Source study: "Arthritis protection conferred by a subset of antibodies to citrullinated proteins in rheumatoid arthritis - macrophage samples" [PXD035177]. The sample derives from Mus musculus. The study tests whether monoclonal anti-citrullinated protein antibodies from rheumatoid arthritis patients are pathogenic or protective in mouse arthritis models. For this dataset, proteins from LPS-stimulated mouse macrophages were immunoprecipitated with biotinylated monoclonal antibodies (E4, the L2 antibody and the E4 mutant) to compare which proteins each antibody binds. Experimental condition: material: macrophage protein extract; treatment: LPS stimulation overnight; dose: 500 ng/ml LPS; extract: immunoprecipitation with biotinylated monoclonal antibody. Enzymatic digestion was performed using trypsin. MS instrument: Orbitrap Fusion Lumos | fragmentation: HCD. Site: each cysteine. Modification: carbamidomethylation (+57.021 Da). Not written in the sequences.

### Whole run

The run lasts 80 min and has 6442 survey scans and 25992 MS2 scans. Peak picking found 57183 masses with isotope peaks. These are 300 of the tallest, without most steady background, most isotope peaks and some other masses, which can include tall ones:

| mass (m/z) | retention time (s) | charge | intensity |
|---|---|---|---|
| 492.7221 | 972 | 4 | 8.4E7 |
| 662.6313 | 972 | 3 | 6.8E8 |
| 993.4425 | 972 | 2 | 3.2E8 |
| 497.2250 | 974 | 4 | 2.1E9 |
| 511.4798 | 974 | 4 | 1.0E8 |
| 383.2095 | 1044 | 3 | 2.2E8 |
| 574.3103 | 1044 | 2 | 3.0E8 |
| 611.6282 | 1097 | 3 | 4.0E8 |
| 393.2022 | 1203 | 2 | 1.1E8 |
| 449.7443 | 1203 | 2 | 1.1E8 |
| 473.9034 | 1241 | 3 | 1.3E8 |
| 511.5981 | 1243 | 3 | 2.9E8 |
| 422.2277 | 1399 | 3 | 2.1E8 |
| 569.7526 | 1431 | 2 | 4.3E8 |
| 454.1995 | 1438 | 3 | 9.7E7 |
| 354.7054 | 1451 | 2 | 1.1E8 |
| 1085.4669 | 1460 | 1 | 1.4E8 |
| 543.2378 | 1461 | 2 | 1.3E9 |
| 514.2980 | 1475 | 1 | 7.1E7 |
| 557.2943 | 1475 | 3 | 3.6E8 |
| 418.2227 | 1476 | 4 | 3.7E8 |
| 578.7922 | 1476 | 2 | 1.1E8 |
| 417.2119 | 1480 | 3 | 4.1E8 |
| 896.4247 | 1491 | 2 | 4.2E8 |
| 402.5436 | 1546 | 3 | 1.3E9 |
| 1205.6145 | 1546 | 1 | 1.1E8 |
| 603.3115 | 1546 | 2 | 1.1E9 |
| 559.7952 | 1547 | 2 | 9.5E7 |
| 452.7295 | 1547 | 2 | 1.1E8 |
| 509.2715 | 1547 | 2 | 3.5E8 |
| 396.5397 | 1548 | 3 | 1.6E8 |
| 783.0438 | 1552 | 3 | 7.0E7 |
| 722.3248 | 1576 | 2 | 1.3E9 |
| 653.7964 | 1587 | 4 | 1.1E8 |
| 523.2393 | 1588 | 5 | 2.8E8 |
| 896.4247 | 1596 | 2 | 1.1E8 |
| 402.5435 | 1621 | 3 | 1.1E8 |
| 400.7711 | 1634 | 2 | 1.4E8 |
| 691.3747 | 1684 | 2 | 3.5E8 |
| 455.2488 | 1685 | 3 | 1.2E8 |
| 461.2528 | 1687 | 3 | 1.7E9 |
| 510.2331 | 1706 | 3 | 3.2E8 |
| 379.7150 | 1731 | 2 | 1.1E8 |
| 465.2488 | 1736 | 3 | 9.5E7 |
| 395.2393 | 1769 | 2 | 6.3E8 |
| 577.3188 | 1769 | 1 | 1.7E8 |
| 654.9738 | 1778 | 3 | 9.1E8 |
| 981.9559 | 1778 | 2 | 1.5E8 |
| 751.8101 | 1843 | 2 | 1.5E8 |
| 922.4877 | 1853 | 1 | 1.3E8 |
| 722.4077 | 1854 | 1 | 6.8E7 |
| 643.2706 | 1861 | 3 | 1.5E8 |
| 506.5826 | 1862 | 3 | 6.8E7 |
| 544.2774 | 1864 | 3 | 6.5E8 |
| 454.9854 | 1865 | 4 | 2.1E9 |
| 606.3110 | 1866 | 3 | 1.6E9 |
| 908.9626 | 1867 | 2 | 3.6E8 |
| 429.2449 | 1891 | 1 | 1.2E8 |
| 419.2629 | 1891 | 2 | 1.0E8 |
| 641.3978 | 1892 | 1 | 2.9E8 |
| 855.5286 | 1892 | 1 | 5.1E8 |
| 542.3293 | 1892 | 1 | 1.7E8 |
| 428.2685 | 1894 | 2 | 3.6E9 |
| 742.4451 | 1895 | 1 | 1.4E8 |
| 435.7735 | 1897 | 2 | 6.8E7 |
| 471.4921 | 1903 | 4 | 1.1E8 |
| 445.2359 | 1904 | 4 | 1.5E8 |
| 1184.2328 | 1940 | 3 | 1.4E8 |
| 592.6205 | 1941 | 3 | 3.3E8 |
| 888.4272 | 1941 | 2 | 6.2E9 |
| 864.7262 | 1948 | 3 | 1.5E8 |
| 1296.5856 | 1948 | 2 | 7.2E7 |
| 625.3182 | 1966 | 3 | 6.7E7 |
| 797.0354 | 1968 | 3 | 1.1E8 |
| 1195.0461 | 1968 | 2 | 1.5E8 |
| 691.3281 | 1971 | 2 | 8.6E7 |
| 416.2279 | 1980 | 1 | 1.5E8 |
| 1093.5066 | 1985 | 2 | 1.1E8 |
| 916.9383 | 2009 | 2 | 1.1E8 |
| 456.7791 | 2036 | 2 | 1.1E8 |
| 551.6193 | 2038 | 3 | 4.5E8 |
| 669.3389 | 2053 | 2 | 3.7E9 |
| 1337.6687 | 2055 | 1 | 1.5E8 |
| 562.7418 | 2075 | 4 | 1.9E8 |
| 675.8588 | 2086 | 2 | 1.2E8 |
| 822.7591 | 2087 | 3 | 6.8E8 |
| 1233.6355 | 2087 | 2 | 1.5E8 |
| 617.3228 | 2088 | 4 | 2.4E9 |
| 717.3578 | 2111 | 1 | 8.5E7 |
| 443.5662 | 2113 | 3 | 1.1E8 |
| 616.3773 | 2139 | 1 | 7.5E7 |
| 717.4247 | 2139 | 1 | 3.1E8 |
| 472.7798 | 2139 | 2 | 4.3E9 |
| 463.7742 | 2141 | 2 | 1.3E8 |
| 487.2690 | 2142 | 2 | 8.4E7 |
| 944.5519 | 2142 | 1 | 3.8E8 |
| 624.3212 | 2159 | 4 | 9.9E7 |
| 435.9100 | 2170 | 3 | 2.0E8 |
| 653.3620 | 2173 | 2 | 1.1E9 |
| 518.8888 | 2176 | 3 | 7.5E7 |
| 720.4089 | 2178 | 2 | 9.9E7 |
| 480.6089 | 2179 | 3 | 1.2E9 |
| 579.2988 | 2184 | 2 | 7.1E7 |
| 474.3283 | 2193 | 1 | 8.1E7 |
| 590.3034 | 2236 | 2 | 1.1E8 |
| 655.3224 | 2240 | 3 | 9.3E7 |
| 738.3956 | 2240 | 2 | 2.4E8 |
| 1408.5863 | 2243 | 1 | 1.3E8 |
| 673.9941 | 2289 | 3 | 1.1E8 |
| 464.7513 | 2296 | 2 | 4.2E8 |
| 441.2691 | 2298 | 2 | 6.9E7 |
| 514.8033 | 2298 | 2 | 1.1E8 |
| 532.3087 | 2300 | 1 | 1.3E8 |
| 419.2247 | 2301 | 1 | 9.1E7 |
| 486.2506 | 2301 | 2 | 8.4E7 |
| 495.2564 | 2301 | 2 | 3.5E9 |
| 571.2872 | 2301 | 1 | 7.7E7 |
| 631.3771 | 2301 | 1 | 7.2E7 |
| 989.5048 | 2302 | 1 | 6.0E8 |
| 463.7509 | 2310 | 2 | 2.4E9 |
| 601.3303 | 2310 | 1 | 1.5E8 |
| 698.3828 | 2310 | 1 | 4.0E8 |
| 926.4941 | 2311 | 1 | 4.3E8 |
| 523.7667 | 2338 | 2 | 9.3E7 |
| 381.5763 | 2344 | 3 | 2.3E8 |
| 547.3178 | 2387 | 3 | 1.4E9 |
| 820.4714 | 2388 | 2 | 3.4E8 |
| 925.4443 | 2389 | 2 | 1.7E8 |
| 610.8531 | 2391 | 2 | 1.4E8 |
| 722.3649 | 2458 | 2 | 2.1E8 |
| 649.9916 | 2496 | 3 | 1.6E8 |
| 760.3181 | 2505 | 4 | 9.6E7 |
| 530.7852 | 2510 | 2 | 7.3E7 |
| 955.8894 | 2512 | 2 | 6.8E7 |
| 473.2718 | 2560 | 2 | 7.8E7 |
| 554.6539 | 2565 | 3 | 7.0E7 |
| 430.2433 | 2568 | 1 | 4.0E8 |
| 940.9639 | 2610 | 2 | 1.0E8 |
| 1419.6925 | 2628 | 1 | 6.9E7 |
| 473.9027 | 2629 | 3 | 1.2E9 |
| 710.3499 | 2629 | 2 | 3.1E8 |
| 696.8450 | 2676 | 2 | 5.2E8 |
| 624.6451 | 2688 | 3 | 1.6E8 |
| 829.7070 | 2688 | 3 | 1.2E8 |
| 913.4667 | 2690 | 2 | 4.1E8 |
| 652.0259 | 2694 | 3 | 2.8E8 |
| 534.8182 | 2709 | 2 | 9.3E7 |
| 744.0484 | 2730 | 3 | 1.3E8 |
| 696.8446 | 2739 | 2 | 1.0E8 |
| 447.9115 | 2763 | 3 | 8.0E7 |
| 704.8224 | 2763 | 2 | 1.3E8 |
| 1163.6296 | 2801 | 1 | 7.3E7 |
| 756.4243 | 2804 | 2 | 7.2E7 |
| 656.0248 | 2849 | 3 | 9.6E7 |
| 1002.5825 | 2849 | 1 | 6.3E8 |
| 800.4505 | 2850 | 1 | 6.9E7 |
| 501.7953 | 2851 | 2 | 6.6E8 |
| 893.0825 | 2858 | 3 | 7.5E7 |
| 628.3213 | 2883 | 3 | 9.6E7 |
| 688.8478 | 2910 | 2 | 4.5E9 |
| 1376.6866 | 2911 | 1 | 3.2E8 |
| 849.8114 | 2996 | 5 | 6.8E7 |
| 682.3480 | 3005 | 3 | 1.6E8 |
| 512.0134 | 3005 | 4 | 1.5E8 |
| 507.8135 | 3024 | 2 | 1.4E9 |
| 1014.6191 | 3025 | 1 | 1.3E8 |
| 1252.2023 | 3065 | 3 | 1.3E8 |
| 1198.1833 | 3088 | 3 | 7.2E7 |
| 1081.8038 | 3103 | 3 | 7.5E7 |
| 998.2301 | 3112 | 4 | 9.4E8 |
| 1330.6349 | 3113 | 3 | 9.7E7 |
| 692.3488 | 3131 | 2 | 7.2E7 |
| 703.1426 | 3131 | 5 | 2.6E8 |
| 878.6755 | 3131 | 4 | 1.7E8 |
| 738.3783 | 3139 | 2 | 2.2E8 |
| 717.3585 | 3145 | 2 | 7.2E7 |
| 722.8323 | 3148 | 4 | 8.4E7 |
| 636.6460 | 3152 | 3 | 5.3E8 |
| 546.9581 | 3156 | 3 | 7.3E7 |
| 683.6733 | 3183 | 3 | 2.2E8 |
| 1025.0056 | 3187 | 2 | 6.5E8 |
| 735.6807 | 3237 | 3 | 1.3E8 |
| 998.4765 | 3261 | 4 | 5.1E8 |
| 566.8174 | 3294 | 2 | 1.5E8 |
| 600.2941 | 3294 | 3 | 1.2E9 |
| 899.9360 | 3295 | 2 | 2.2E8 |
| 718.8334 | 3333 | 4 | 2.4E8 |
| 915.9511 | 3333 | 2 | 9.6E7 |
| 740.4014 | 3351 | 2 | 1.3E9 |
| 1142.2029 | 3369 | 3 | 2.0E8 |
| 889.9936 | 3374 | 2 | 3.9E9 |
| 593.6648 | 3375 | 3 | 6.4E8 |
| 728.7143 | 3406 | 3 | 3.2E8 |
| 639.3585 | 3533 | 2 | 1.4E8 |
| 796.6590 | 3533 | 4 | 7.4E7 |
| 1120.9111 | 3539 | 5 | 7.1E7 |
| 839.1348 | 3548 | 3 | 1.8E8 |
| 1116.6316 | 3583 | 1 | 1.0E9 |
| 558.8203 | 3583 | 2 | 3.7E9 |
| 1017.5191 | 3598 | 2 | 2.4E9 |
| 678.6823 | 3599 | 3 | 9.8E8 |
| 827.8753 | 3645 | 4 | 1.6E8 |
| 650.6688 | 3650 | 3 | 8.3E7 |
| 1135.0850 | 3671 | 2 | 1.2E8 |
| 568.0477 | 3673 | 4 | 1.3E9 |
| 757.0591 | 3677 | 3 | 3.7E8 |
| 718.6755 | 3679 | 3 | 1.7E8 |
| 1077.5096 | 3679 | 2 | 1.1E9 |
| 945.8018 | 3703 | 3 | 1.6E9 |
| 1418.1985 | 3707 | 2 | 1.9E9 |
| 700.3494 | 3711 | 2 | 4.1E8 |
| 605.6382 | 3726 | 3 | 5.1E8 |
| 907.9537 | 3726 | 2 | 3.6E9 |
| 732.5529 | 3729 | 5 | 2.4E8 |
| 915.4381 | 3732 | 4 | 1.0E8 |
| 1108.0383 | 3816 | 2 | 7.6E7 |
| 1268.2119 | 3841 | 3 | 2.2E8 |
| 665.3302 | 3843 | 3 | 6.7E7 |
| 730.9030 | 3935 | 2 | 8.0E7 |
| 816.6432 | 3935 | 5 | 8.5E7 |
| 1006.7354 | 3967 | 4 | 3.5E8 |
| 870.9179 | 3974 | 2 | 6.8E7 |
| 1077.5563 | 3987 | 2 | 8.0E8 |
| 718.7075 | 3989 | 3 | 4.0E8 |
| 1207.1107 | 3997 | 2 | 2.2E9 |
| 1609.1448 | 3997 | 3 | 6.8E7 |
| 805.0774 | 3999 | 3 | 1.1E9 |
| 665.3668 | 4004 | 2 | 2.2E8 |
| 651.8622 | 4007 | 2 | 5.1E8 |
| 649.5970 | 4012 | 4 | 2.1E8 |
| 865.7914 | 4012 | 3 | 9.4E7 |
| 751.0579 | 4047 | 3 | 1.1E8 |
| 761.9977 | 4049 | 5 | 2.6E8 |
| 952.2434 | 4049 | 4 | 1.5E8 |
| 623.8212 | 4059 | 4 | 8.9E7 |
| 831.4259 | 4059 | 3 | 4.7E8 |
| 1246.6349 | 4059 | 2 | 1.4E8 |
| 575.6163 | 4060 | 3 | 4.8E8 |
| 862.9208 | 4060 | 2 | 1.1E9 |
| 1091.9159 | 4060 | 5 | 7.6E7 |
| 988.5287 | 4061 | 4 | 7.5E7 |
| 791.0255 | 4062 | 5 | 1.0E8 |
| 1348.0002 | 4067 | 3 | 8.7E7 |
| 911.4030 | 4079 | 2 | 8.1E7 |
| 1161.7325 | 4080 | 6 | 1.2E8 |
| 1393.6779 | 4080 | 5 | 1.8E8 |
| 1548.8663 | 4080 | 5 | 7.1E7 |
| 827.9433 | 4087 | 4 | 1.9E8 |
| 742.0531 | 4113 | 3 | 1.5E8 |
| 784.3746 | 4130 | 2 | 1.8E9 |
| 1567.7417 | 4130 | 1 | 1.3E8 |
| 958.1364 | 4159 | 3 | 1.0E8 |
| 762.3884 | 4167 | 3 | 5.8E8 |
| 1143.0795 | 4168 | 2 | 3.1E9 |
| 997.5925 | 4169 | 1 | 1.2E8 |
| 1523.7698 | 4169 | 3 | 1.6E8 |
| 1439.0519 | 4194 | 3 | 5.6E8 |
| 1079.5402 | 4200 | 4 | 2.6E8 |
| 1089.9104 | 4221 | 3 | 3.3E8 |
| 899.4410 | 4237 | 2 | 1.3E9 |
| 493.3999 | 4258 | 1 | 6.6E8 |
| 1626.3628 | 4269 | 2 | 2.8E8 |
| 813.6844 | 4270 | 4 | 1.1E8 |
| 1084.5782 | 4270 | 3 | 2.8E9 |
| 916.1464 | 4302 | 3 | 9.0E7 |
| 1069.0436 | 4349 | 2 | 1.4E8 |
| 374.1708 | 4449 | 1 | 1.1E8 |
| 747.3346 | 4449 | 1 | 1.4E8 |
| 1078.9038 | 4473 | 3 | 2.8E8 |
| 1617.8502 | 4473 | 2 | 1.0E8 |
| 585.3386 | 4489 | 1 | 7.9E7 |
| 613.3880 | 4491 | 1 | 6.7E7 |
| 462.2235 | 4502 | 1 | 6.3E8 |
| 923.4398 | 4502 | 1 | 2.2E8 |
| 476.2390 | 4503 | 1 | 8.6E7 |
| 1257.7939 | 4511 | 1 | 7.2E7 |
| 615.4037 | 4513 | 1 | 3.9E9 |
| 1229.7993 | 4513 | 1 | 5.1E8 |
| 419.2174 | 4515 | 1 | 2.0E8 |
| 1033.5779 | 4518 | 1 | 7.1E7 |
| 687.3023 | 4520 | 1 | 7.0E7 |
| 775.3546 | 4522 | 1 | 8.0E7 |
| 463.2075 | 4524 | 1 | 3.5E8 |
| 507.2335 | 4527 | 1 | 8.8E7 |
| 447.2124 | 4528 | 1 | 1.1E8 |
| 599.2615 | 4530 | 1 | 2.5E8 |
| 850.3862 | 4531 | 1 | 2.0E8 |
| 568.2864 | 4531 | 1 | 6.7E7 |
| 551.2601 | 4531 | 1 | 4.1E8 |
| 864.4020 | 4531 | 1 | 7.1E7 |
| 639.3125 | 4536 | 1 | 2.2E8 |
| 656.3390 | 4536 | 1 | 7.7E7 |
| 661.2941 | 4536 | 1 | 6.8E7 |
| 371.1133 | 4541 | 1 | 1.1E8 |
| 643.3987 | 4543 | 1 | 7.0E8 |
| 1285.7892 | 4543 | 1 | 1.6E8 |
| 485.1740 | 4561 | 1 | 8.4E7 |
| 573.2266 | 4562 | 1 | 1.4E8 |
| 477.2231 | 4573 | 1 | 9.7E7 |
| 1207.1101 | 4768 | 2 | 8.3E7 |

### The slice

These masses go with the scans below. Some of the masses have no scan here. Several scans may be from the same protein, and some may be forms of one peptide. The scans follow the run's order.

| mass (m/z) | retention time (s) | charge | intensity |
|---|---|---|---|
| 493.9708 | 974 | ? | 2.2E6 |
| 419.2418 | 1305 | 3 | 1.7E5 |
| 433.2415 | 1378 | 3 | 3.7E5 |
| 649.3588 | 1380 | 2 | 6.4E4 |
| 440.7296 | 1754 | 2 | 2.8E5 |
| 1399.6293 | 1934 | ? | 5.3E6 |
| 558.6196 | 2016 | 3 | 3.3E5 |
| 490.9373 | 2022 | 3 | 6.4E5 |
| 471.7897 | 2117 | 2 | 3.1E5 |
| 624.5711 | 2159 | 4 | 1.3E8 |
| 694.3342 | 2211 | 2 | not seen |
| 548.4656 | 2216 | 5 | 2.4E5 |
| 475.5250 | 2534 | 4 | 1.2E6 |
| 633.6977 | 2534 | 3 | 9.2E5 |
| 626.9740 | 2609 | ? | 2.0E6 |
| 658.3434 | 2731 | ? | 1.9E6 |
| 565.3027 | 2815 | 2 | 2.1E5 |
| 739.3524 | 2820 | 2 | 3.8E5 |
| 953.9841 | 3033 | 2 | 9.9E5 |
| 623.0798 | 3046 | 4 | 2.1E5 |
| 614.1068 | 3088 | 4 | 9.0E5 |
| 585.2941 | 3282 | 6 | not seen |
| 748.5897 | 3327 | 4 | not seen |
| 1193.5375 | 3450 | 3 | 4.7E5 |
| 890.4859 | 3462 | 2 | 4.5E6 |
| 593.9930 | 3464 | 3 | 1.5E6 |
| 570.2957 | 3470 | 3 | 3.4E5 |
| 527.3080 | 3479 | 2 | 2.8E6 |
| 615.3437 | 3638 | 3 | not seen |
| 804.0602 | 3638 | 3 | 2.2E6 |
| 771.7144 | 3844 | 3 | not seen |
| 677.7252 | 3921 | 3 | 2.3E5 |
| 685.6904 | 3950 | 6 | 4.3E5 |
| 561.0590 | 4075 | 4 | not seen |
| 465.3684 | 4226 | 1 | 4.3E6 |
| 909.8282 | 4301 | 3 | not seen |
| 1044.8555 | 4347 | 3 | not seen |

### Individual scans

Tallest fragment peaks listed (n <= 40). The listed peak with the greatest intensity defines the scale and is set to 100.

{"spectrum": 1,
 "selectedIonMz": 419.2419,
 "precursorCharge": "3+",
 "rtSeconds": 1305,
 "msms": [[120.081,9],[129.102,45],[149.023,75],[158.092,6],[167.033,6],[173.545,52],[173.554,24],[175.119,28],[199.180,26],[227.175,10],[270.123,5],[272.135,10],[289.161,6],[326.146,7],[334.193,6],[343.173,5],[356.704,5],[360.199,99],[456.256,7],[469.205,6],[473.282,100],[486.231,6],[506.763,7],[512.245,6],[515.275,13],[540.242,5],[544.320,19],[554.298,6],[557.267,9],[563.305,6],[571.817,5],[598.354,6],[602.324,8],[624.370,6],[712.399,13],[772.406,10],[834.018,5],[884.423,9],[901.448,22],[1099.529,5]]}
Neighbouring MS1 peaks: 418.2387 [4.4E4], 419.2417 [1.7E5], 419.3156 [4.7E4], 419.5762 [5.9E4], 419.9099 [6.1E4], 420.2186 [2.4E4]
Marked peaks:
y1-NH3	158.092
y1	175.119
a2	199.180
b2	227.175
y2-NH3	272.135
y2	289.161
y3-NH3	343.173
b6^2+	356.704
y3	360.199
y4-NH3	456.256
y4	473.282
internal KENN	486.231
y9-NH3^2+	506.763
y9^2+	515.275
y5	544.320
y10-NH3^2+	563.305
y10^2+	571.817
b5	598.354
b6	712.399
y7	772.406
y8-NH3	884.423
y8	901.448
Suggested sequence: LLKENNALANR
Probability: 99%

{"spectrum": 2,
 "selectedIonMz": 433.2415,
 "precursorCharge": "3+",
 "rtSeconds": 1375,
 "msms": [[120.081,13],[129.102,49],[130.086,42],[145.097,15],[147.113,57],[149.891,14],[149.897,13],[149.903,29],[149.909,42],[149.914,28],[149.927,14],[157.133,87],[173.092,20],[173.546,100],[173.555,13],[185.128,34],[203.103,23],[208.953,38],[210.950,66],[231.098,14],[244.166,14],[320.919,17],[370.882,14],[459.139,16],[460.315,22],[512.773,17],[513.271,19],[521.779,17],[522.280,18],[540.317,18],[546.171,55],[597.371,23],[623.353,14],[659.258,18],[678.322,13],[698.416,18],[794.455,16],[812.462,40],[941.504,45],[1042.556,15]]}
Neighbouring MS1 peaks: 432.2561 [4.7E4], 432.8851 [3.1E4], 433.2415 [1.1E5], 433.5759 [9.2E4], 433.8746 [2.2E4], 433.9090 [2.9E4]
Marked peaks:
y1-H2O	129.102
y1-NH3	130.086
y1	147.113
a2	157.133
b2	185.128
y4	460.315
y9-H2O^2+	512.773
y9-NH3^2+	513.271
y9^2+	521.779
y9^2+ 13C	522.280
y5	597.371
y6	698.416
y7-H2O	794.455
y7	812.462
y8	941.504
y9	1042.556
Suggested sequence: LAATENTHTLVK
Probability: 99%

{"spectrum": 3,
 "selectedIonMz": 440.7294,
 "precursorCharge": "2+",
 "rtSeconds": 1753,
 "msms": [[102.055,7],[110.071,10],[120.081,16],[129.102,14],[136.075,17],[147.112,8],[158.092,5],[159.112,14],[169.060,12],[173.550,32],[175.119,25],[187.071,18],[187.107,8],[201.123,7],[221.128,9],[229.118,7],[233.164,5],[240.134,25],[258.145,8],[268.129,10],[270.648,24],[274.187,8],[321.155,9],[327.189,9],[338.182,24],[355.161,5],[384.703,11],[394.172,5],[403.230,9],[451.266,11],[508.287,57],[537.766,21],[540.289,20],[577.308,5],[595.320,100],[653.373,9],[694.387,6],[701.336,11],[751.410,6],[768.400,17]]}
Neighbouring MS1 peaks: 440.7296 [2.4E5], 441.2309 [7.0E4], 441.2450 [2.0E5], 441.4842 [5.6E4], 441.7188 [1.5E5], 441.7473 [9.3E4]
Marked peaks:
a1	102.055
immonium Y	136.075
y1-NH3	158.092
internal VS-CO	159.112
b2-H2O	169.060
y1	175.119
b2	187.071
internal VS	187.107
a3	258.145
b3-H2O	268.129
y2-NH3	321.155
y2	338.182
b4-H2O	355.161
y3	451.266
y4	508.287
y5-H2O	577.308
y5	595.320
y6	694.387
y7	751.410
Suggested sequence: EGVSGLYR
Probability: 99%

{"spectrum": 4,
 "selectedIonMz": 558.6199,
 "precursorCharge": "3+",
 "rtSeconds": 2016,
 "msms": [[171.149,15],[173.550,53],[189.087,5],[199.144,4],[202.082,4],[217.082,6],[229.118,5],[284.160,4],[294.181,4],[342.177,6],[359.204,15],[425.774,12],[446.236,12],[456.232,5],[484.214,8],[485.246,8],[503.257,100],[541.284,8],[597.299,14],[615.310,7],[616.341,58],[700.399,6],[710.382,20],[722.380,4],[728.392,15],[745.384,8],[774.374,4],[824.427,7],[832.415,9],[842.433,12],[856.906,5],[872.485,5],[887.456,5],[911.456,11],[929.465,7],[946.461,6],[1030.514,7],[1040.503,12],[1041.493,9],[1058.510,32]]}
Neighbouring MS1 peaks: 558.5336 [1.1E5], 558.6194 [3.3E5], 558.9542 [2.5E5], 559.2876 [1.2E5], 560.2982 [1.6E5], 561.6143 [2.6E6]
Marked peaks:
internal TD-CO	189.087
internal NS	202.082
internal TD	217.082
y3-NH3	342.177
y3	359.204
y4	446.236
b8-H2O^2+	456.232
b4-H2O	484.214
y5-H2O	485.246
y5	503.257
b5-H2O	597.299
b5	615.310
y6	616.341
a6	700.399
b6-H2O	710.382
y13^2+	722.380
b6	728.392
y7	745.384
b7-H2O	824.427
y8	832.415
b7	842.433
b8-H2O	911.456
b8	929.465
y9	946.461
a9	1030.514
b9-H2O	1040.503
b9-NH3	1041.493
b9	1058.510
Suggested sequence: ETDRLINSELGSPSR
Probability: 99%

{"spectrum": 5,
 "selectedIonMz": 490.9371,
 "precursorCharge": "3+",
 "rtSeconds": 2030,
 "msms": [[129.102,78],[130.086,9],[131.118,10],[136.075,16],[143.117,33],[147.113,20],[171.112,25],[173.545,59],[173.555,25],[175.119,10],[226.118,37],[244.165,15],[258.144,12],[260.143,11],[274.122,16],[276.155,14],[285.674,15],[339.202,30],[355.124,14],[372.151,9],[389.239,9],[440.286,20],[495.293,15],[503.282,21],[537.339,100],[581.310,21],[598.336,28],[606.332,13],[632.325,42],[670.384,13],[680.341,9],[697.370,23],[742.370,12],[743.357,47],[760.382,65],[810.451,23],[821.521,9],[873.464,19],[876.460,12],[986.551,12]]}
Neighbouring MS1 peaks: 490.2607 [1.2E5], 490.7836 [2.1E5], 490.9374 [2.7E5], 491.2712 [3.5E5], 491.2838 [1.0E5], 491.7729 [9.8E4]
Marked peaks:
y1-H2O	129.102
y1-NH3	130.086
y1	147.113
y2-H2O	258.144
b2	260.143
y2	276.155
internal PQL	339.202
internal QEN	372.151
y3	389.239
y4	503.282
b5-NH3	581.310
b5	598.336
y10^2+	606.332
y5	632.325
y11^2+	670.384
y6-H2O	742.370
y6-NH3	743.357
y6	760.382
y7	873.464
y8	986.551
Suggested sequence: MKPQLLQENLEK
Probability: 99%
Apparently also in the isolation window: AVLCPPPVK/2 at m/z 490.78, with b2 171.112, y4 440.286, y5 537.339, y6 697.370, y7 810.451

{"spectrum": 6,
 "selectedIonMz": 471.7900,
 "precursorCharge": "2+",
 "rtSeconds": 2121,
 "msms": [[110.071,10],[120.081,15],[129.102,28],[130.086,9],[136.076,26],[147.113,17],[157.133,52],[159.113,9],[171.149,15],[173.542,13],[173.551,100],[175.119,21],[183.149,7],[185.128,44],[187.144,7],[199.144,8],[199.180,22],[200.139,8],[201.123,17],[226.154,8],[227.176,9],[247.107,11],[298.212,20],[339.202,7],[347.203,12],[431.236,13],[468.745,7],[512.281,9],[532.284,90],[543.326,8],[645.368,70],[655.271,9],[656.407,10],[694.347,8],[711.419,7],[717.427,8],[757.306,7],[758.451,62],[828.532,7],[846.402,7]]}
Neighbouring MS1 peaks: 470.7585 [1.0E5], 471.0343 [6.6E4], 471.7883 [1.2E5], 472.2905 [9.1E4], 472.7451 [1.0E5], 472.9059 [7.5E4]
Marked peaks:
a2	157.133
y1	175.119
b2	185.128
internal LL-CO	199.180
internal LL	227.176
b3	298.212
y4	431.236
y5	532.284
y6	645.368
y7	758.451
Suggested sequence: ALLITNAAR
Probability: 99%

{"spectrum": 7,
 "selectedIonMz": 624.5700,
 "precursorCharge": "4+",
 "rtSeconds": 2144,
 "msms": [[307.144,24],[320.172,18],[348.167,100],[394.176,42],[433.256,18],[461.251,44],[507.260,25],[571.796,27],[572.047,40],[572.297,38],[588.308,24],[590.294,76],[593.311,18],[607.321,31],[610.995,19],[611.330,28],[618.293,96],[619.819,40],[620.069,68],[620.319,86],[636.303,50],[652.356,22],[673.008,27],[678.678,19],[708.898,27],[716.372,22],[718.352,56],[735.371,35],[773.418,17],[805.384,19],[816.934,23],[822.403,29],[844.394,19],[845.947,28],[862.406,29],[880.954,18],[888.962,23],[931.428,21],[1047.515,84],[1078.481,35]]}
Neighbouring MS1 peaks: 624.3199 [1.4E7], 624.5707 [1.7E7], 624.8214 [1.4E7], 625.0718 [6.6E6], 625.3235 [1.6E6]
Marked peaks:
parent-H2O^4+	619.819
parent-H2O^4+ 13C	620.069
parent-H2O^4+ 13C2	620.319
y13^2+	708.898
y14^2+	773.418
y15^2+	816.934
Suggested sequence: STSWTDAISEVLGPGLDSRIYAR picked at isotope +1
Probability: 60%
Competing matches: none of these 40%

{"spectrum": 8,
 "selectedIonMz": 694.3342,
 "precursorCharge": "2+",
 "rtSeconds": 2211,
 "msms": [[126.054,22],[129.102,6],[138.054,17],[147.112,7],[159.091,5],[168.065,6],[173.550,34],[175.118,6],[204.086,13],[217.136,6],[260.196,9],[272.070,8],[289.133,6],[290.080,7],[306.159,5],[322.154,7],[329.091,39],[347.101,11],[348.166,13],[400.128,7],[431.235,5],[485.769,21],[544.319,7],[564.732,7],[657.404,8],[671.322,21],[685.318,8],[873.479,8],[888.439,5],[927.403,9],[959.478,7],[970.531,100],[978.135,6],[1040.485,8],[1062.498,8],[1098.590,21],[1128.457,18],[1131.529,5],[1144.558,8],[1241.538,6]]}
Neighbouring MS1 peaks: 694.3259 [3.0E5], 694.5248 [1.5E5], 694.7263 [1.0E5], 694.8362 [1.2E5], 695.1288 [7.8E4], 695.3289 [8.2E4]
Marked peaks:
y1	175.118
b2-H2O	272.070
b2	290.080
b3-H2O	329.091
b3	347.101
b4-H2O	400.128
y3	431.235
y8^2+	485.769
y4	544.319
y5	657.404
y7	873.479
y8	970.531
y10	1098.590
Suggested sequence: ECGAPSELLQQR
Probability: 99%

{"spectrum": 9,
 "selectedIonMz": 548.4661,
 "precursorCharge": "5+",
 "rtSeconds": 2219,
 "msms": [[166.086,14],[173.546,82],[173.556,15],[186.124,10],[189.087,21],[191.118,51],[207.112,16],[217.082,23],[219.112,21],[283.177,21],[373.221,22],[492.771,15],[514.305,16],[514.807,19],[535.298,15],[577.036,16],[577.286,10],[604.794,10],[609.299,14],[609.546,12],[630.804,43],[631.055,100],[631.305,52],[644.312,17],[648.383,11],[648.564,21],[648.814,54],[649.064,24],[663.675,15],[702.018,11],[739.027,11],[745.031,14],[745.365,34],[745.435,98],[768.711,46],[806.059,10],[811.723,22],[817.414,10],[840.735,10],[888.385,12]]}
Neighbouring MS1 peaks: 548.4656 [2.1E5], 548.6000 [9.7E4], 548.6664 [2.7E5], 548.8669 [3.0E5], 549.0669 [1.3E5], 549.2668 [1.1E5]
Marked peaks:
a2	191.118
b2	219.112
internal PGK	283.177
y6^2+	373.221
y9^2+	514.305
y9^2+ 13C	514.807
y4	535.298
y5	648.383
y16^3+	663.675
y17^3+	702.018
y18^3+	745.031
y18^3+ 13C	745.365
y6	745.435
y19^3+	768.711
y20^3+	811.723
y21^3+	840.735
Suggested sequence: FASEAEDKVREECCPGKPLNVFR
Probability: 90%

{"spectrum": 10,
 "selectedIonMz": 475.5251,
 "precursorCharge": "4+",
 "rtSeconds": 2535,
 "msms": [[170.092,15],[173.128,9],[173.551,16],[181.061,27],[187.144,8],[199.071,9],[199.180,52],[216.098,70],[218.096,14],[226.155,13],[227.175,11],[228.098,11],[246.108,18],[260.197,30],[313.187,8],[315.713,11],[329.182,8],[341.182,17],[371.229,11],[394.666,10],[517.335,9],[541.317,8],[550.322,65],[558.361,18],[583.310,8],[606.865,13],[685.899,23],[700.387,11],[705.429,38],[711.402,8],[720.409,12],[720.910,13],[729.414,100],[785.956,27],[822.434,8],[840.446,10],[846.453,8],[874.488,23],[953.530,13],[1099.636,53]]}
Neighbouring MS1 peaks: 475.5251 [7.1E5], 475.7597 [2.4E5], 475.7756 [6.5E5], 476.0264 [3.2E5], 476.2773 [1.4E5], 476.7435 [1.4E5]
Marked peaks:
b2-NH3	199.071
internal LL-CO	199.180
b2	216.098
internal PK	226.155
internal LL	227.175
internal SGT-H2O	228.098
internal SGT	246.108
y2	260.197
y5^2+	315.713
b3	329.182
internal PKD	341.182
y3-H2O	371.229
y4	517.335
y9-H2O^2+	541.317
y9^2+	550.322
internal PKDEL	583.310
y10^2+	606.865
y12^2+	685.899
internal PKDELK	711.402
y13-H2O^2+	720.409
y13-H2O^2+ 13C	720.910
y13^2+	729.414
y14^2+	785.956
y7	874.488
y9	1099.636
Suggested sequence: SQLLSGTLPKDELKELK
Probability: 99%

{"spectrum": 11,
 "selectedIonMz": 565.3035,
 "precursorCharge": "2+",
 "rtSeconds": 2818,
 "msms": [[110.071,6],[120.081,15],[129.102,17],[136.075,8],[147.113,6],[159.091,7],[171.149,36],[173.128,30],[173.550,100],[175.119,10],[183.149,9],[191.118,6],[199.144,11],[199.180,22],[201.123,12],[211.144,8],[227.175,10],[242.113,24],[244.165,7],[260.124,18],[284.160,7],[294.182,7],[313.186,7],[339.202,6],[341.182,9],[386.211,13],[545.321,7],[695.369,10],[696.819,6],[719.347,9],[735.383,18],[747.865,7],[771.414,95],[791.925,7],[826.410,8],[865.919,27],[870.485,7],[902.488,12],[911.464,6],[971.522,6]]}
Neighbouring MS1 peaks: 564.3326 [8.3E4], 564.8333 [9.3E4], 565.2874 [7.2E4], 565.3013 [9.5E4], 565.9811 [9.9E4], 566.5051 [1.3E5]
Marked peaks:
immonium W	159.091
y1	175.119
b3-H2O	242.113
b3	260.124
b4-H2O	341.182
y6^2+	386.211
y4	545.321
y6	771.414
y7	870.485
y8	971.522
Suggested sequence: SATVPELWAR
Probability: 99%

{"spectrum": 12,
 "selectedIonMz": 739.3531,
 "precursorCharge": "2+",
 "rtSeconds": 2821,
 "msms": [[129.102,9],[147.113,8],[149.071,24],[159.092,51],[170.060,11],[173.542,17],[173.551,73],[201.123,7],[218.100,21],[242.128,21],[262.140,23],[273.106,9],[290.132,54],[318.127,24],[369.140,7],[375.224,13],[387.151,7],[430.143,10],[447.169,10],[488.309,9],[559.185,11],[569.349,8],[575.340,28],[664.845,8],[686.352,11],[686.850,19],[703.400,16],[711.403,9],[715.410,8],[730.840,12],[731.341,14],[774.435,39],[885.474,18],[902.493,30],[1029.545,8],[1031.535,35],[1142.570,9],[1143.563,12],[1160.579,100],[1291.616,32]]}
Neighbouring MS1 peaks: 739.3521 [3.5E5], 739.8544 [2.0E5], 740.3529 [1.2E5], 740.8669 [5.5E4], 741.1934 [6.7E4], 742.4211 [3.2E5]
Marked peaks:
y1-H2O	129.102
y1	147.113
immonium W	159.092
internal SL	201.123
y2	262.140
a2	290.132
b2	318.127
internal EEQ-H2O	369.140
y3	375.224
internal EEQ	387.151
b3	447.169
y4	488.309
y5	575.340
y6	703.400
parent-NH3^2+	730.840
parent-NH3^2+ 13C	731.341
y7	774.435
y8-NH3	885.474
y8	902.493
y9	1031.535
y10-H2O	1142.570
y10	1160.579
y11	1291.616
Suggested sequence: WMEEQAQSLIDK
Probability: 99%

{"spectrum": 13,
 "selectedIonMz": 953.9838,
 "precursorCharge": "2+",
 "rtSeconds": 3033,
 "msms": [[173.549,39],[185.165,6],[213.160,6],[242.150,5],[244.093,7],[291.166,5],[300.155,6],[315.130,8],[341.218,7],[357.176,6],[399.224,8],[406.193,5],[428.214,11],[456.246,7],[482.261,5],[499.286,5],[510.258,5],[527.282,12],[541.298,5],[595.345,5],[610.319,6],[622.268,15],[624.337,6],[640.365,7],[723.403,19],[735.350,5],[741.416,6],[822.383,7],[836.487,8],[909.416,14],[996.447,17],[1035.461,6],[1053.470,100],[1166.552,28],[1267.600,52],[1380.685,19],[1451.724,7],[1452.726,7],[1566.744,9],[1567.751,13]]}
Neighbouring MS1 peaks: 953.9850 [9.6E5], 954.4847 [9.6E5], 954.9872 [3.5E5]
Marked peaks:
a2	185.165
b2	213.160
internal LQ	242.150
internal QD	244.093
y3	291.166
internal DAL	300.155
internal QDA	315.130
b3	341.218
internal LQD	357.176
y4	406.193
internal LQDA	428.214
b4	456.246
a5	499.286
b5-NH3	510.258
b5	527.282
y6	622.268
b6	640.365
b7-H2O	723.403
y7	735.350
b7	741.416
y8	822.383
b8-H2O	836.487
y9	909.416
y10	996.447
y11-H2O	1035.461
y11	1053.470
y12	1166.552
y13	1267.600
y14	1380.685
y15	1451.724
y15 13C	1452.726
y16	1566.744
y16 13C	1567.751
Suggested sequence: VLQDALTIGSSSLSEDSGK
Probability: 99%

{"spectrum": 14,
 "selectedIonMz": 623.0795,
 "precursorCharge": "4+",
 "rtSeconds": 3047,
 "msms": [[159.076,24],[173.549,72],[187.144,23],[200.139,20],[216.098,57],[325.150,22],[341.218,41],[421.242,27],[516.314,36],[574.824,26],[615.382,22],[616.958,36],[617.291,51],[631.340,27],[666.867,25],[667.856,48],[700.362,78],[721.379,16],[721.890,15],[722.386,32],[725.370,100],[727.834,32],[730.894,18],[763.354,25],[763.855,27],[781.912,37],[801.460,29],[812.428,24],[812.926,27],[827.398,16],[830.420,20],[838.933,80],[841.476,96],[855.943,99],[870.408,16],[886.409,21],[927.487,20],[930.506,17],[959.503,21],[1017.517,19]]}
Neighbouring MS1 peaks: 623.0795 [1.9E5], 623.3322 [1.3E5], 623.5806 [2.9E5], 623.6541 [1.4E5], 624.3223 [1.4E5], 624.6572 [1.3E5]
Marked peaks:
b2	216.098
internal INI	341.218
y11^2+	667.856
b6	700.362
y12^2+	725.370
y13^2+	781.912
y14-NH3^2+	830.420
y14^2+	838.933
b8	927.487
Suggested sequence: SQIKNEINIDTLARDEFNLQK
Probability: 90%

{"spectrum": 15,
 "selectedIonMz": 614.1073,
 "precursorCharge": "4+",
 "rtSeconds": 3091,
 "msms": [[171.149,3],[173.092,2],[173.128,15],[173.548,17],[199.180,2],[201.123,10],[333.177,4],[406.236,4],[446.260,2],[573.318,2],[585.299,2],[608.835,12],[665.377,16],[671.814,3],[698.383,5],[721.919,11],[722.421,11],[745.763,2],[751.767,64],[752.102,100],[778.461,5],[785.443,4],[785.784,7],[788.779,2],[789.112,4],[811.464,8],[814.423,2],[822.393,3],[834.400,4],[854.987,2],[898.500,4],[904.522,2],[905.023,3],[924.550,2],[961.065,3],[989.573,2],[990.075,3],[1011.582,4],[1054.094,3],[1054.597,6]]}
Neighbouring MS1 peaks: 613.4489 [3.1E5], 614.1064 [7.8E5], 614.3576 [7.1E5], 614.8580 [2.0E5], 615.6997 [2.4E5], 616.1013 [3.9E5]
Marked peaks:
internal AT	173.092
a2	173.128
b2	201.123
y3	333.177
y4	446.260
y10^2+	573.318
internal PTRTE	585.299
y11^2+	608.835
y12^2+	665.377
internal PTRTEI	698.383
y13^2+	721.919
y13^2+ 13C	722.421
y20^3+	751.767
y20^3+ 13C	752.102
y14^2+	778.461
y21^3+	785.443
y21^3+ 13C	785.784
b8	898.500
b9	1011.582
Suggested sequence: VTPTRTEIIILATRTQNVLGEK
Probability: 90%

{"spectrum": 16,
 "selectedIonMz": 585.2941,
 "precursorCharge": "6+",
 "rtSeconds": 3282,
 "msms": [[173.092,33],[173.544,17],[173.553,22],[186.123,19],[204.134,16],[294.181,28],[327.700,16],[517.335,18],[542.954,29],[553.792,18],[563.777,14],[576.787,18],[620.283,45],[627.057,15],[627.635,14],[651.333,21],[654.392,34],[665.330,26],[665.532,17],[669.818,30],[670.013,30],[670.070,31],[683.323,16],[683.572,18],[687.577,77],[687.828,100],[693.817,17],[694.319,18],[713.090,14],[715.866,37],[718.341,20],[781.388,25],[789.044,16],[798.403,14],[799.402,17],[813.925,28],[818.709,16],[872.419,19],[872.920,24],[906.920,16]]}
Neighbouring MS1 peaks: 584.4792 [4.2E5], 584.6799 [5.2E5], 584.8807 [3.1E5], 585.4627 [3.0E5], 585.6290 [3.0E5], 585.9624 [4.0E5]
Marked peaks:
b2	186.123
y2	204.134
y6^2+	327.700
y5	517.335
y15^3+	542.954
b11^2+	620.283
b16^3+	627.635
y6	654.392
y18^3+	670.013
b12^2+	693.817
b12^2+ 13C	694.319
y13^2+	715.866
y15^2+	813.925
b15^2+	872.419
b15^2+ 13C	872.920
Suggested sequence: GKAESDEEKQHFIPFHPVSAENDFLHSLLGK
Probability: 90%

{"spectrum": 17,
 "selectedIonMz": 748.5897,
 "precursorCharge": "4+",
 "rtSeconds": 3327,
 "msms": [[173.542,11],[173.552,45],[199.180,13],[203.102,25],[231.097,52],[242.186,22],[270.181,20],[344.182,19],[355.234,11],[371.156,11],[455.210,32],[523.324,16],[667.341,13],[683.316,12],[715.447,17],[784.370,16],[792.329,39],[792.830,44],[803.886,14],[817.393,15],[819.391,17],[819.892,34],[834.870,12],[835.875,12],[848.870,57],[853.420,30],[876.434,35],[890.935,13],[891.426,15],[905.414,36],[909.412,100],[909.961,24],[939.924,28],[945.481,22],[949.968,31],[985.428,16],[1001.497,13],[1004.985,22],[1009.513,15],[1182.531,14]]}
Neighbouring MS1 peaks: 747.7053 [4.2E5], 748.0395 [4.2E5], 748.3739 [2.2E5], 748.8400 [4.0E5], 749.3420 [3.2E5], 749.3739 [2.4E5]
Marked peaks:
y7^2+	455.210
y5	683.316
b13^2+	792.329
b13^2+ 13C	792.830
b14^2+	848.870
b15^2+	905.414
y7	909.412
b16^2+	985.428
y9	1182.531
Suggested sequence: ARPDDLMNMQHCNLLCLPENYQMK
Probability: 90%

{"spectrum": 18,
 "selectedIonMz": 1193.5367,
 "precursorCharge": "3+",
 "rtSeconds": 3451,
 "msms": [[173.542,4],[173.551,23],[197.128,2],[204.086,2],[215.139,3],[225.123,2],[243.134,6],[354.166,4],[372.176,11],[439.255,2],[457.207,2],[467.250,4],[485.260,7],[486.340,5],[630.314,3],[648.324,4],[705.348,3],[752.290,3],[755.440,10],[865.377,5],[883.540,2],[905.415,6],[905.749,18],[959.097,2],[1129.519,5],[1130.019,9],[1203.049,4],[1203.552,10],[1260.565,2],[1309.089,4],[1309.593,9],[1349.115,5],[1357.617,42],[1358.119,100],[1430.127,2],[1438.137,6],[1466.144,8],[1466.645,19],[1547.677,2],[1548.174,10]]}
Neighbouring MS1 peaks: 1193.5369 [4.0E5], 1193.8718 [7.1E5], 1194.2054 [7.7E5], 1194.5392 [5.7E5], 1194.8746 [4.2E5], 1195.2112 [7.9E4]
Marked peaks:
a2	215.139
b2-H2O	225.123
b2	243.134
b3-H2O	354.166
b3	372.176
internal PPDF	457.207
b4-H2O	467.250
b4	485.260
y4	486.340
b5-H2O	630.314
b5	648.324
b6	705.348
y7	755.440
b7	865.377
y8	883.540
y20^2+	1129.519
y20^2+ 13C	1130.019
y21^2+	1203.049
y21^2+ 13C	1203.552
y22^2+	1260.565
y23^2+	1309.089
y23^2+ 13C	1309.593
y24-NH3^2+	1349.115
y24^2+	1357.617
y24^2+ 13C	1358.119
y26^2+	1466.144
y26^2+ 13C	1466.645
b13	1547.677
Suggested sequence: EIELYGCPPDFPEEEEEEEESSAKPGDIVVR
Probability: 90%

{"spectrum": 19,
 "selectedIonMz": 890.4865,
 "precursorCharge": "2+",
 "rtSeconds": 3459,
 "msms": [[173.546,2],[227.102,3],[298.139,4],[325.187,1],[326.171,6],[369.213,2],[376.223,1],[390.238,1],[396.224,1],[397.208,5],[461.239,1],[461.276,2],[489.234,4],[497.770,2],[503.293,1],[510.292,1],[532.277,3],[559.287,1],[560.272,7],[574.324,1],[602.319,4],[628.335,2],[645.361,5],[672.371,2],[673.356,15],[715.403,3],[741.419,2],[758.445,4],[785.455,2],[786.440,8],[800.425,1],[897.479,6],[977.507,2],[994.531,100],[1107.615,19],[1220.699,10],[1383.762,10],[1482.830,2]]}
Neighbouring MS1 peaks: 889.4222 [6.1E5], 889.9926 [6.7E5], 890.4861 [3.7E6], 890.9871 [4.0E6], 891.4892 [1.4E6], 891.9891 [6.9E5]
Marked peaks:
internal PAE	298.139
internal PQV	325.187
internal VYI	376.223
internal YIL	390.238
b4	396.224
y9^2+	497.770
y4	503.293
b5	559.287
b6	672.371
b7	785.455
y7	800.425
y8	897.479
y9-NH3	977.507
y9	994.531
y10	1107.615
y11	1220.699
y12	1383.762
y13	1482.830
Suggested sequence: APQVYILPPPAEQLSR picked at isotope +1
Probability: 90%

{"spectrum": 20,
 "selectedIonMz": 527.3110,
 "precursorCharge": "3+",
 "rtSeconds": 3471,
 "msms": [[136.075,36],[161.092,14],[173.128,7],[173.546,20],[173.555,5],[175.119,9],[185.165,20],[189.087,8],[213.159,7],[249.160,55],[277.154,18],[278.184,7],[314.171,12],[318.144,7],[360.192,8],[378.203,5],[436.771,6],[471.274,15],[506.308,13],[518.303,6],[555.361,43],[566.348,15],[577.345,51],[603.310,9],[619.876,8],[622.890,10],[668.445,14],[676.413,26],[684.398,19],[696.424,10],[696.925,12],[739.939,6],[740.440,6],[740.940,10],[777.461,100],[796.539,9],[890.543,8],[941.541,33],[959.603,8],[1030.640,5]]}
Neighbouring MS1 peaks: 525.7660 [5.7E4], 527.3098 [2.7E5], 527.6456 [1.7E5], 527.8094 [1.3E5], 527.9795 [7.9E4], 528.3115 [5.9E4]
Marked peaks:
immonium Y	136.075
a2	161.092
y1	175.119
b2	189.087
y5^2+	278.184
b3-H2O	318.144
y5	555.361
y10^2+	566.348
b6-H2O	603.310
y11^2+	622.890
y6	668.445
y12^2+	696.424
y12^2+ 13C	696.925
y13^2+	739.939
y13^2+ 13C	740.440
y13^2+ 13C2	740.940
y7	796.539
y8	959.603
y9	1030.640
Suggested sequence: TSFLTAYKLPGILR
Probability: 99%
Apparently also in the isolation window: YLTVAAIFR/2 at m/z 527.31, with b2 277.154, b3 378.203, y4 506.308, y5 577.345, y6 676.413, y7 777.461, y8 890.543

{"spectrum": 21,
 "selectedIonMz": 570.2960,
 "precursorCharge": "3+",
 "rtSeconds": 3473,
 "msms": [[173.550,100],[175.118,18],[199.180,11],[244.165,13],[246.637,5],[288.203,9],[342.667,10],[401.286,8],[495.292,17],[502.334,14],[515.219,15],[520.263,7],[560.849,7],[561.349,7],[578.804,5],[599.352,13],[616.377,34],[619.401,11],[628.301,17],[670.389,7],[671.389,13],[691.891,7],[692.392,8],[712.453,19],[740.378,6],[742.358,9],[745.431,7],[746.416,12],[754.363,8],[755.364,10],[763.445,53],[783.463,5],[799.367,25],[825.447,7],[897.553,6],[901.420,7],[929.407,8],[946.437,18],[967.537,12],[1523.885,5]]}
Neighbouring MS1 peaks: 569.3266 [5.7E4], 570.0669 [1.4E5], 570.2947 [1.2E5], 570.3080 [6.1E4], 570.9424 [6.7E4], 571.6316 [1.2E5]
Marked peaks:
y1	175.118
y2	288.203
y3	401.286
y4	502.334
b4	515.219
y5-NH3	599.352
y5	616.377
b5	628.301
y6-H2O	745.431
y6-NH3	746.416
y6	763.445
b7	799.367
b8-NH3	929.407
b8	946.437
y8	967.537
Suggested sequence: NRDELNGFFNTLIR
Probability: 99%

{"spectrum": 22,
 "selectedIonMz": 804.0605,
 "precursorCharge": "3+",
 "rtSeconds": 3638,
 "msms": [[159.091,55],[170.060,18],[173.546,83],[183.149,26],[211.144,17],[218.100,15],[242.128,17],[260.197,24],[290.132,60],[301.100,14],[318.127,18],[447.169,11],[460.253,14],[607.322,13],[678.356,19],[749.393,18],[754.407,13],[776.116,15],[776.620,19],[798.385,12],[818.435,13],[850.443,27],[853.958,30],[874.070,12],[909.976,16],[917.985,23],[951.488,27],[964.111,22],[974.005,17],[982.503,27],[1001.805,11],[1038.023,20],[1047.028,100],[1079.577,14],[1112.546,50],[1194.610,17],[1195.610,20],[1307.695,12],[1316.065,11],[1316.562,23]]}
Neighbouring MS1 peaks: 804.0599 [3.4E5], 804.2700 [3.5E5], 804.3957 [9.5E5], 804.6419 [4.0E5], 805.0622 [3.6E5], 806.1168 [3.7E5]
Relative to scan 12, the neutral mass is about 932.47 Da heavier. Shared peaks include that scan's b2 and b3. Moved by the same mass: that scan's y1 to 1079.577 (y10 here), y2 to 1194.610 (y11 here), y3 to 1307.695 (y12 here).
Marked peaks:
immonium W	159.091
a2	290.132
b2	318.127
b3	447.169
y4	460.253
y5	607.322
y6	678.356
y7	749.393
y14^2+	754.407
parent-NH3^3+	798.385
y15^2+	818.435
y8	850.443
y16^2+	853.958
y17^2+	917.985
y9	951.488
y18-NH3^2+	974.005
y18^2+	982.503
y19-H2O^2+	1038.023
y19^2+	1047.028
y10	1079.577
y20^2+	1112.546
y11	1194.610
y11 13C	1195.610
y12	1307.695
Suggested sequence: WMEEQAQSLIDKTTAAFQQGK
Probability: 99%

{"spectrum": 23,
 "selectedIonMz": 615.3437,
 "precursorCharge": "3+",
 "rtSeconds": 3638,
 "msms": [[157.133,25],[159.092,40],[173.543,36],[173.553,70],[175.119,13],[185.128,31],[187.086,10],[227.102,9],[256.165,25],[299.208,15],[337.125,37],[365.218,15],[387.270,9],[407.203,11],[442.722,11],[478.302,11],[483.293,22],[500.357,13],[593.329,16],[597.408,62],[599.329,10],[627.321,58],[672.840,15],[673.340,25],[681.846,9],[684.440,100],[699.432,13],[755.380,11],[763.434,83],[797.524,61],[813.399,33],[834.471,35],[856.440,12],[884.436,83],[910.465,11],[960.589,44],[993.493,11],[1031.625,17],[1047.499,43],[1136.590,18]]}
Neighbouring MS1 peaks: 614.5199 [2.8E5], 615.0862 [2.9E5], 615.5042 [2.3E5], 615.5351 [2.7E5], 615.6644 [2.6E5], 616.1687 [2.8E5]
Marked peaks:
immonium W	159.092
y1	175.119
y5^2+	299.208
y3	387.270
b7^2+	407.203
b8^2+	442.722
y4	500.357
y5	597.408
a6	599.329
b6	627.321
b12^2+	672.840
y6	684.440
y7	797.524
b7	813.399
a8	856.440
b8	884.436
y8	960.589
y9	1031.625
b9	1047.499
Suggested sequence: RVENGAWAYLSPLVLR
Probability: 99%

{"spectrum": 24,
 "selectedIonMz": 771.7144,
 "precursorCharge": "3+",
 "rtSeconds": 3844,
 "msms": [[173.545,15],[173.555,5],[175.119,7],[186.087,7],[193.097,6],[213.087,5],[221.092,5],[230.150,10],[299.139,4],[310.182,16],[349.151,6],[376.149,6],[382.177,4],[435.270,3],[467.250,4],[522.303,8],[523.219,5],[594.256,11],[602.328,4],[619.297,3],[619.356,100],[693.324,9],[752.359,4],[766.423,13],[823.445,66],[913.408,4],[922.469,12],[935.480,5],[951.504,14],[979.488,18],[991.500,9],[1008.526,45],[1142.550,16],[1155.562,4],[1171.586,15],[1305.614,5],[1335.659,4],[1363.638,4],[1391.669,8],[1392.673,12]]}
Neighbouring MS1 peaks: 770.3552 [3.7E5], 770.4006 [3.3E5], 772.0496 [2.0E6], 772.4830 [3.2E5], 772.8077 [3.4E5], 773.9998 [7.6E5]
Marked peaks:
y1	175.119
internal GQ	186.087
internal GY-CO	193.097
internal PD	213.087
internal GY	221.092
b2	230.150
y5^2+	310.182
internal YGQ	349.151
internal PDY	376.149
internal YFA	382.177
y3	435.270
y8-H2O^2+	467.250
y4	522.303
internal PDYF	523.219
internal PDYFA	594.256
y5-NH3	602.328
y5	619.356
internal PDYFAV	693.324
b6	752.359
y6	766.423
y7	823.445
b8	922.469
y8	951.504
b9	979.488
y9-NH3	991.500
y9	1008.526
b10	1142.550
y10	1171.586
b11	1305.614
y12	1391.669
y12 13C	1392.673
Suggested sequence: TKPDYFAVGYYGQGFPSFLR
Probability: 99%

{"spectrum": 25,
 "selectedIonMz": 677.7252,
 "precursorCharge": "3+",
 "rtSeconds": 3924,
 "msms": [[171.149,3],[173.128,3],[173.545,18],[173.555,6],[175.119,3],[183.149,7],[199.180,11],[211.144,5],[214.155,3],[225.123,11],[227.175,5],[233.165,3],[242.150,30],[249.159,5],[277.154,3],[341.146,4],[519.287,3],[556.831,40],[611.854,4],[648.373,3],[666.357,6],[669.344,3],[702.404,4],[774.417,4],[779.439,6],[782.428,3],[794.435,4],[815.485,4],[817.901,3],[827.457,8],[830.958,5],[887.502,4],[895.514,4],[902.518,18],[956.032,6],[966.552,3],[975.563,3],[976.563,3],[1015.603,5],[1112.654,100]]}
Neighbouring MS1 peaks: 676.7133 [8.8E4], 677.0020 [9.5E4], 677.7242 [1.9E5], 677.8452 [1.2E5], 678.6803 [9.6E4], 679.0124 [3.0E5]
Marked peaks:
y1	175.119
y5	519.287
y6	666.357
y7	779.439
y9	975.563
y9 13C	976.563
Suggested sequence: FKITIIPQDPVLFSGSLR
Probability: 90%

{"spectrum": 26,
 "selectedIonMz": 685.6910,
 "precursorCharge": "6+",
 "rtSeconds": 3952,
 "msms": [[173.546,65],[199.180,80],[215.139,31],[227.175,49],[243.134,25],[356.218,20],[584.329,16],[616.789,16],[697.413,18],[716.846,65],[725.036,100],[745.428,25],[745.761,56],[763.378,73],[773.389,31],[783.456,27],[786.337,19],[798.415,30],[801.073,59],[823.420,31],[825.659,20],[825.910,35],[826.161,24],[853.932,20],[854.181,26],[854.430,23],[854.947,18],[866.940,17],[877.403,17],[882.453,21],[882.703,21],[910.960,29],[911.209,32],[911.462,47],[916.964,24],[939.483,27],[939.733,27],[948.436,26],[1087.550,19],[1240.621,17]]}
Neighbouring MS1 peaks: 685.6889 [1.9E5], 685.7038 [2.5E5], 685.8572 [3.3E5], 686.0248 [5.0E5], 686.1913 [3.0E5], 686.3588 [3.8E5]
Marked peaks:
a2	199.180
internal LE-CO	215.139
b2	227.175
internal LE	243.134
b3	356.218
b5	584.329
y10^2+	616.789
b6	697.413
y12^2+	716.846
y19^3+	725.036
y20^3+	763.378
y13^2+	773.389
b14^2+	798.415
y21^3+	801.073
y7	877.403
y16^2+	916.964
y8	948.436
Suggested sequence: ILELDLIVRDEDGNILDPDKTSVISLFHAHEEATYK
Probability: 90%

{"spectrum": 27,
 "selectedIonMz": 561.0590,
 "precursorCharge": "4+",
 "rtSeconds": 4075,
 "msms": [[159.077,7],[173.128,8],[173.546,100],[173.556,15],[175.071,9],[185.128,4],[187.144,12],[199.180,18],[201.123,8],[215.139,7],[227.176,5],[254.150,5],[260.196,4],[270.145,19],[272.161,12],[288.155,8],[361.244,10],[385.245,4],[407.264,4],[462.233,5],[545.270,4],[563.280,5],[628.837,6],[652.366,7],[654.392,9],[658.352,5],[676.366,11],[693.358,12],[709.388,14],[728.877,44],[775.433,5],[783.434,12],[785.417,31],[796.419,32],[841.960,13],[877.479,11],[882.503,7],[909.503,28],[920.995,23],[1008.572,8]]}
Marked peaks:
b2	175.071
internal LSA-H2O	254.150
y2	260.196
b3-H2O	270.145
internal LSA	272.161
b3	288.155
y3	361.244
internal LLSA	385.245
y11^2+	628.837
y6	654.392
y12^2+	693.358
y13^2+	728.877
y7	783.434
y14^2+	785.417
y15^2+	841.960
y16^2+	877.479
y8	882.503
y17^2+	920.995
Suggested sequence: SSLLSALLAEMDKVEGHVTLK
Probability: 99%

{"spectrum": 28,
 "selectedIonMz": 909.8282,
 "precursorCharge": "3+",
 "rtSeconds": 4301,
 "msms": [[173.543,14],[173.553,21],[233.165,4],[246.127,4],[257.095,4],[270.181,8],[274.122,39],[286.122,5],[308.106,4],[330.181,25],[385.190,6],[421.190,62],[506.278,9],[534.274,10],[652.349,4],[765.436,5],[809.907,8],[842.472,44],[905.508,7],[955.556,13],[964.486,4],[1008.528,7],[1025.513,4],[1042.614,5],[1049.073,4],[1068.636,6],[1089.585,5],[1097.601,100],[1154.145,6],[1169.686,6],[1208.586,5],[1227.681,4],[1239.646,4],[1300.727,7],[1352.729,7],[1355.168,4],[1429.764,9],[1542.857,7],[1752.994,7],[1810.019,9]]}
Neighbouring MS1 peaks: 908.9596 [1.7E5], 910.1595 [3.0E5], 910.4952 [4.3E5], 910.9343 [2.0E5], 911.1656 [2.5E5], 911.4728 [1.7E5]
Marked peaks:
a2	246.127
b2	274.122
internal PGM	286.122
internal CF	308.106
internal PGMV	385.190
b3	421.190
a4	506.278
b4	534.274
y7	842.472
y16^2+	905.508
y8	955.556
y19^2+	1049.073
y9	1068.636
y20^2+	1097.601
y21^2+	1154.145
y10	1169.686
y22^2+	1227.681
y11	1300.727
y12	1429.764
y13	1542.857
y15	1752.994
y16	1810.019
Suggested sequence: ICFIPGMVGPILEMTLIPEAELRK
Probability: 99%

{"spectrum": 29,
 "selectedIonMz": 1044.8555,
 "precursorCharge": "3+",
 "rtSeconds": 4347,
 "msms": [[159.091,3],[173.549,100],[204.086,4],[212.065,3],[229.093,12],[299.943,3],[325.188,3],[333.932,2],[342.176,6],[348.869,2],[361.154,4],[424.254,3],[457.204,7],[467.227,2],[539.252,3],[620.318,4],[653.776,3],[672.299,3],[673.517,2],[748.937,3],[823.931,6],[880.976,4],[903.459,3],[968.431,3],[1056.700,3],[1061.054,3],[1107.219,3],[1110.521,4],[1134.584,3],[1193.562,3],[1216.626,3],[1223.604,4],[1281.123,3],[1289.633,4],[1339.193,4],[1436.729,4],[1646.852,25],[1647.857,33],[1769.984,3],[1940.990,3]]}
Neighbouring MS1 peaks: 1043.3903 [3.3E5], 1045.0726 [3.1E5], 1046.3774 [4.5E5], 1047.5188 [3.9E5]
Marked peaks:
b2-NH3	212.065
b2	229.093
internal PLN	325.188
b3	342.176
internal SCL	361.154
internal PLNV	424.254
b4	457.204
b5-NH3	539.252
y5	620.318
y14^2+	823.931
y9	1110.521
y10	1223.604
y12	1436.729
y14	1646.852
y14 13C	1647.857
Suggested sequence: NNIDVFYFSCLIPLNVLFVEDGKMER
Probability: 90%

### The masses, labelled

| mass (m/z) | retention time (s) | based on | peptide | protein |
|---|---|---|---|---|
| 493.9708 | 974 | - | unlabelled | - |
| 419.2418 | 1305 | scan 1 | LLKENNALANR | Tnip3 |
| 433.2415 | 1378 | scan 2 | LAATENTHTLVK | Tnip3 |
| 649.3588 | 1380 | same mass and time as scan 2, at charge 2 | LAATENTHTLVK | Tnip3 |
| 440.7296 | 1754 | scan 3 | EGVSGLYR | Slc25a24 |
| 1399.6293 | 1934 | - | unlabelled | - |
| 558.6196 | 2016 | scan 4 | ETDRLINSELGSPSR | Hgsnat |
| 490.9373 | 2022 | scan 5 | MKPQLLQENLEK | Dock2 |
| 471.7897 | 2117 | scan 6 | ALLITNAAR | Abcc1 |
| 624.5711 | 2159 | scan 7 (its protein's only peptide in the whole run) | STSWTDAISEVLGPGLDSRIYAR picked at isotope +1 (uncertain) | Uncharacterized protein (Q3U4C4), if the peptide is right (rests on one peptide) |
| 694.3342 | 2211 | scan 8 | ECGAPSELLQQR | Abcc1 |
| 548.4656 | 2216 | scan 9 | FASEAEDKVREECCPGKPLNVFR | Lars1 |
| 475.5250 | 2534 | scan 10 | SQLLSGTLPKDELKELK | Dock2 |
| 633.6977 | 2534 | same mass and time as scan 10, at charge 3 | SQLLSGTLPKDELKELK | Dock2 |
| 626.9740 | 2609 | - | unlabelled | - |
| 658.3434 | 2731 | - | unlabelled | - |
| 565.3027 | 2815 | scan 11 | SATVPELWAR | Dennd4b |
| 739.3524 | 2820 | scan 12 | WMEEQAQSLIDK | Snrpc |
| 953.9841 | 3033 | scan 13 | VLQDALTIGSSSLSEDSGK | Tnip3 |
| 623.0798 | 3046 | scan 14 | SQIKNEINIDTLARDEFNLQK | Emc1 |
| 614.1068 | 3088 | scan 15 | VTPTRTEIIILATRTQNVLGEK | Rps3 |
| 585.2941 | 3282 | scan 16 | GKAESDEEKQHFIPFHPVSAENDFLHSLLGK | Dock2 |
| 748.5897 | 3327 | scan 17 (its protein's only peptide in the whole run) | ARPDDLMNMQHCNLLCLPENYQMK | Naa11 (rests on one peptide) |
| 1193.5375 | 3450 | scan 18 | EIELYGCPPDFPEEEEEEEESSAKPGDIVVR | Lars1 |
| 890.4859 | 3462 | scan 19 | APQVYILPPPAEQLSR picked at isotope +1 | Ighg2b |
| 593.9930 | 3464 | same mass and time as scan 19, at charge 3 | APQVYILPPPAEQLSR picked at isotope +1 | Ighg2b |
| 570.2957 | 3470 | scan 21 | NRDELNGFFNTLIR | Tbxas1 |
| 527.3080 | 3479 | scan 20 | TSFLTAYKLPGILR | Dock2 |
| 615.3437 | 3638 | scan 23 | RVENGAWAYLSPLVLR | Dennd4b |
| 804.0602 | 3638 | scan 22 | WMEEQAQSLIDKTTAAFQQGK | Snrpc |
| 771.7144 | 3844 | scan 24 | TKPDYFAVGYYGQGFPSFLR | Dock2 |
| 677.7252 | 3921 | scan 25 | FKITIIPQDPVLFSGSLR | Abcc1 |
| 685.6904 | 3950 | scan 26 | ILELDLIVRDEDGNILDPDKTSVISLFHAHEEATYK | Dock2 |
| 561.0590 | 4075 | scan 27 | SSLLSALLAEMDKVEGHVTLK | Abcc1 |
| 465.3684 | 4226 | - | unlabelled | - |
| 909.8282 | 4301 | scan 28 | ICFIPGMVGPILEMTLIPEAELRK | Dock2 |
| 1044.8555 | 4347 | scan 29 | NNIDVFYFSCLIPLNVLFVEDGKMER | Ap2b1 |

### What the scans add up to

- Scans 1, 2 and 13: 3 peptides of TNFAIP3 interacting protein 3 (Tnip3, A0A1D5RMN0). These scans cover residues 142-153, 186-196 and 211-229 of its 279 residues.
- Scans 5, 10, 16, 20, 24, 26 and 28: 7 peptides of Dedicator of cytokinesis protein 2 (Dock2, Q8C3J5). These scans cover residues 129-145, 158-193, 336-366, 625-636, 1081-1104, 1337-1356 and 1466-1479 of its 1828 residues.
- Scans 6, 8, 25 and 27: 4 peptides of Multidrug resistance-associated protein 1 (Abcc1, O35379). These scans cover residues 408-416, 685-705, 1365-1382 and 1504-1515 of its 1528 residues.
- Scans 9 and 18: 2 peptides of Leucine--tRNA ligase, cytoplasmic (Lars1, Q8BMJ2). These scans cover residues 109-139 and 1042-1064 of its 1178 residues.
- Scans 11 and 23: 2 peptides of DENN domain-containing protein 4B (Dennd4b, Q3U1Y4). These scans cover residues 756-765 and 1258-1273 of its 1499 residues.
- Scans 12 and 22: 2 peptides of U1 small nuclear ribonucleoprotein C (Snrpc, Q62241). These scans cover residues 41-61 of its 159 residues.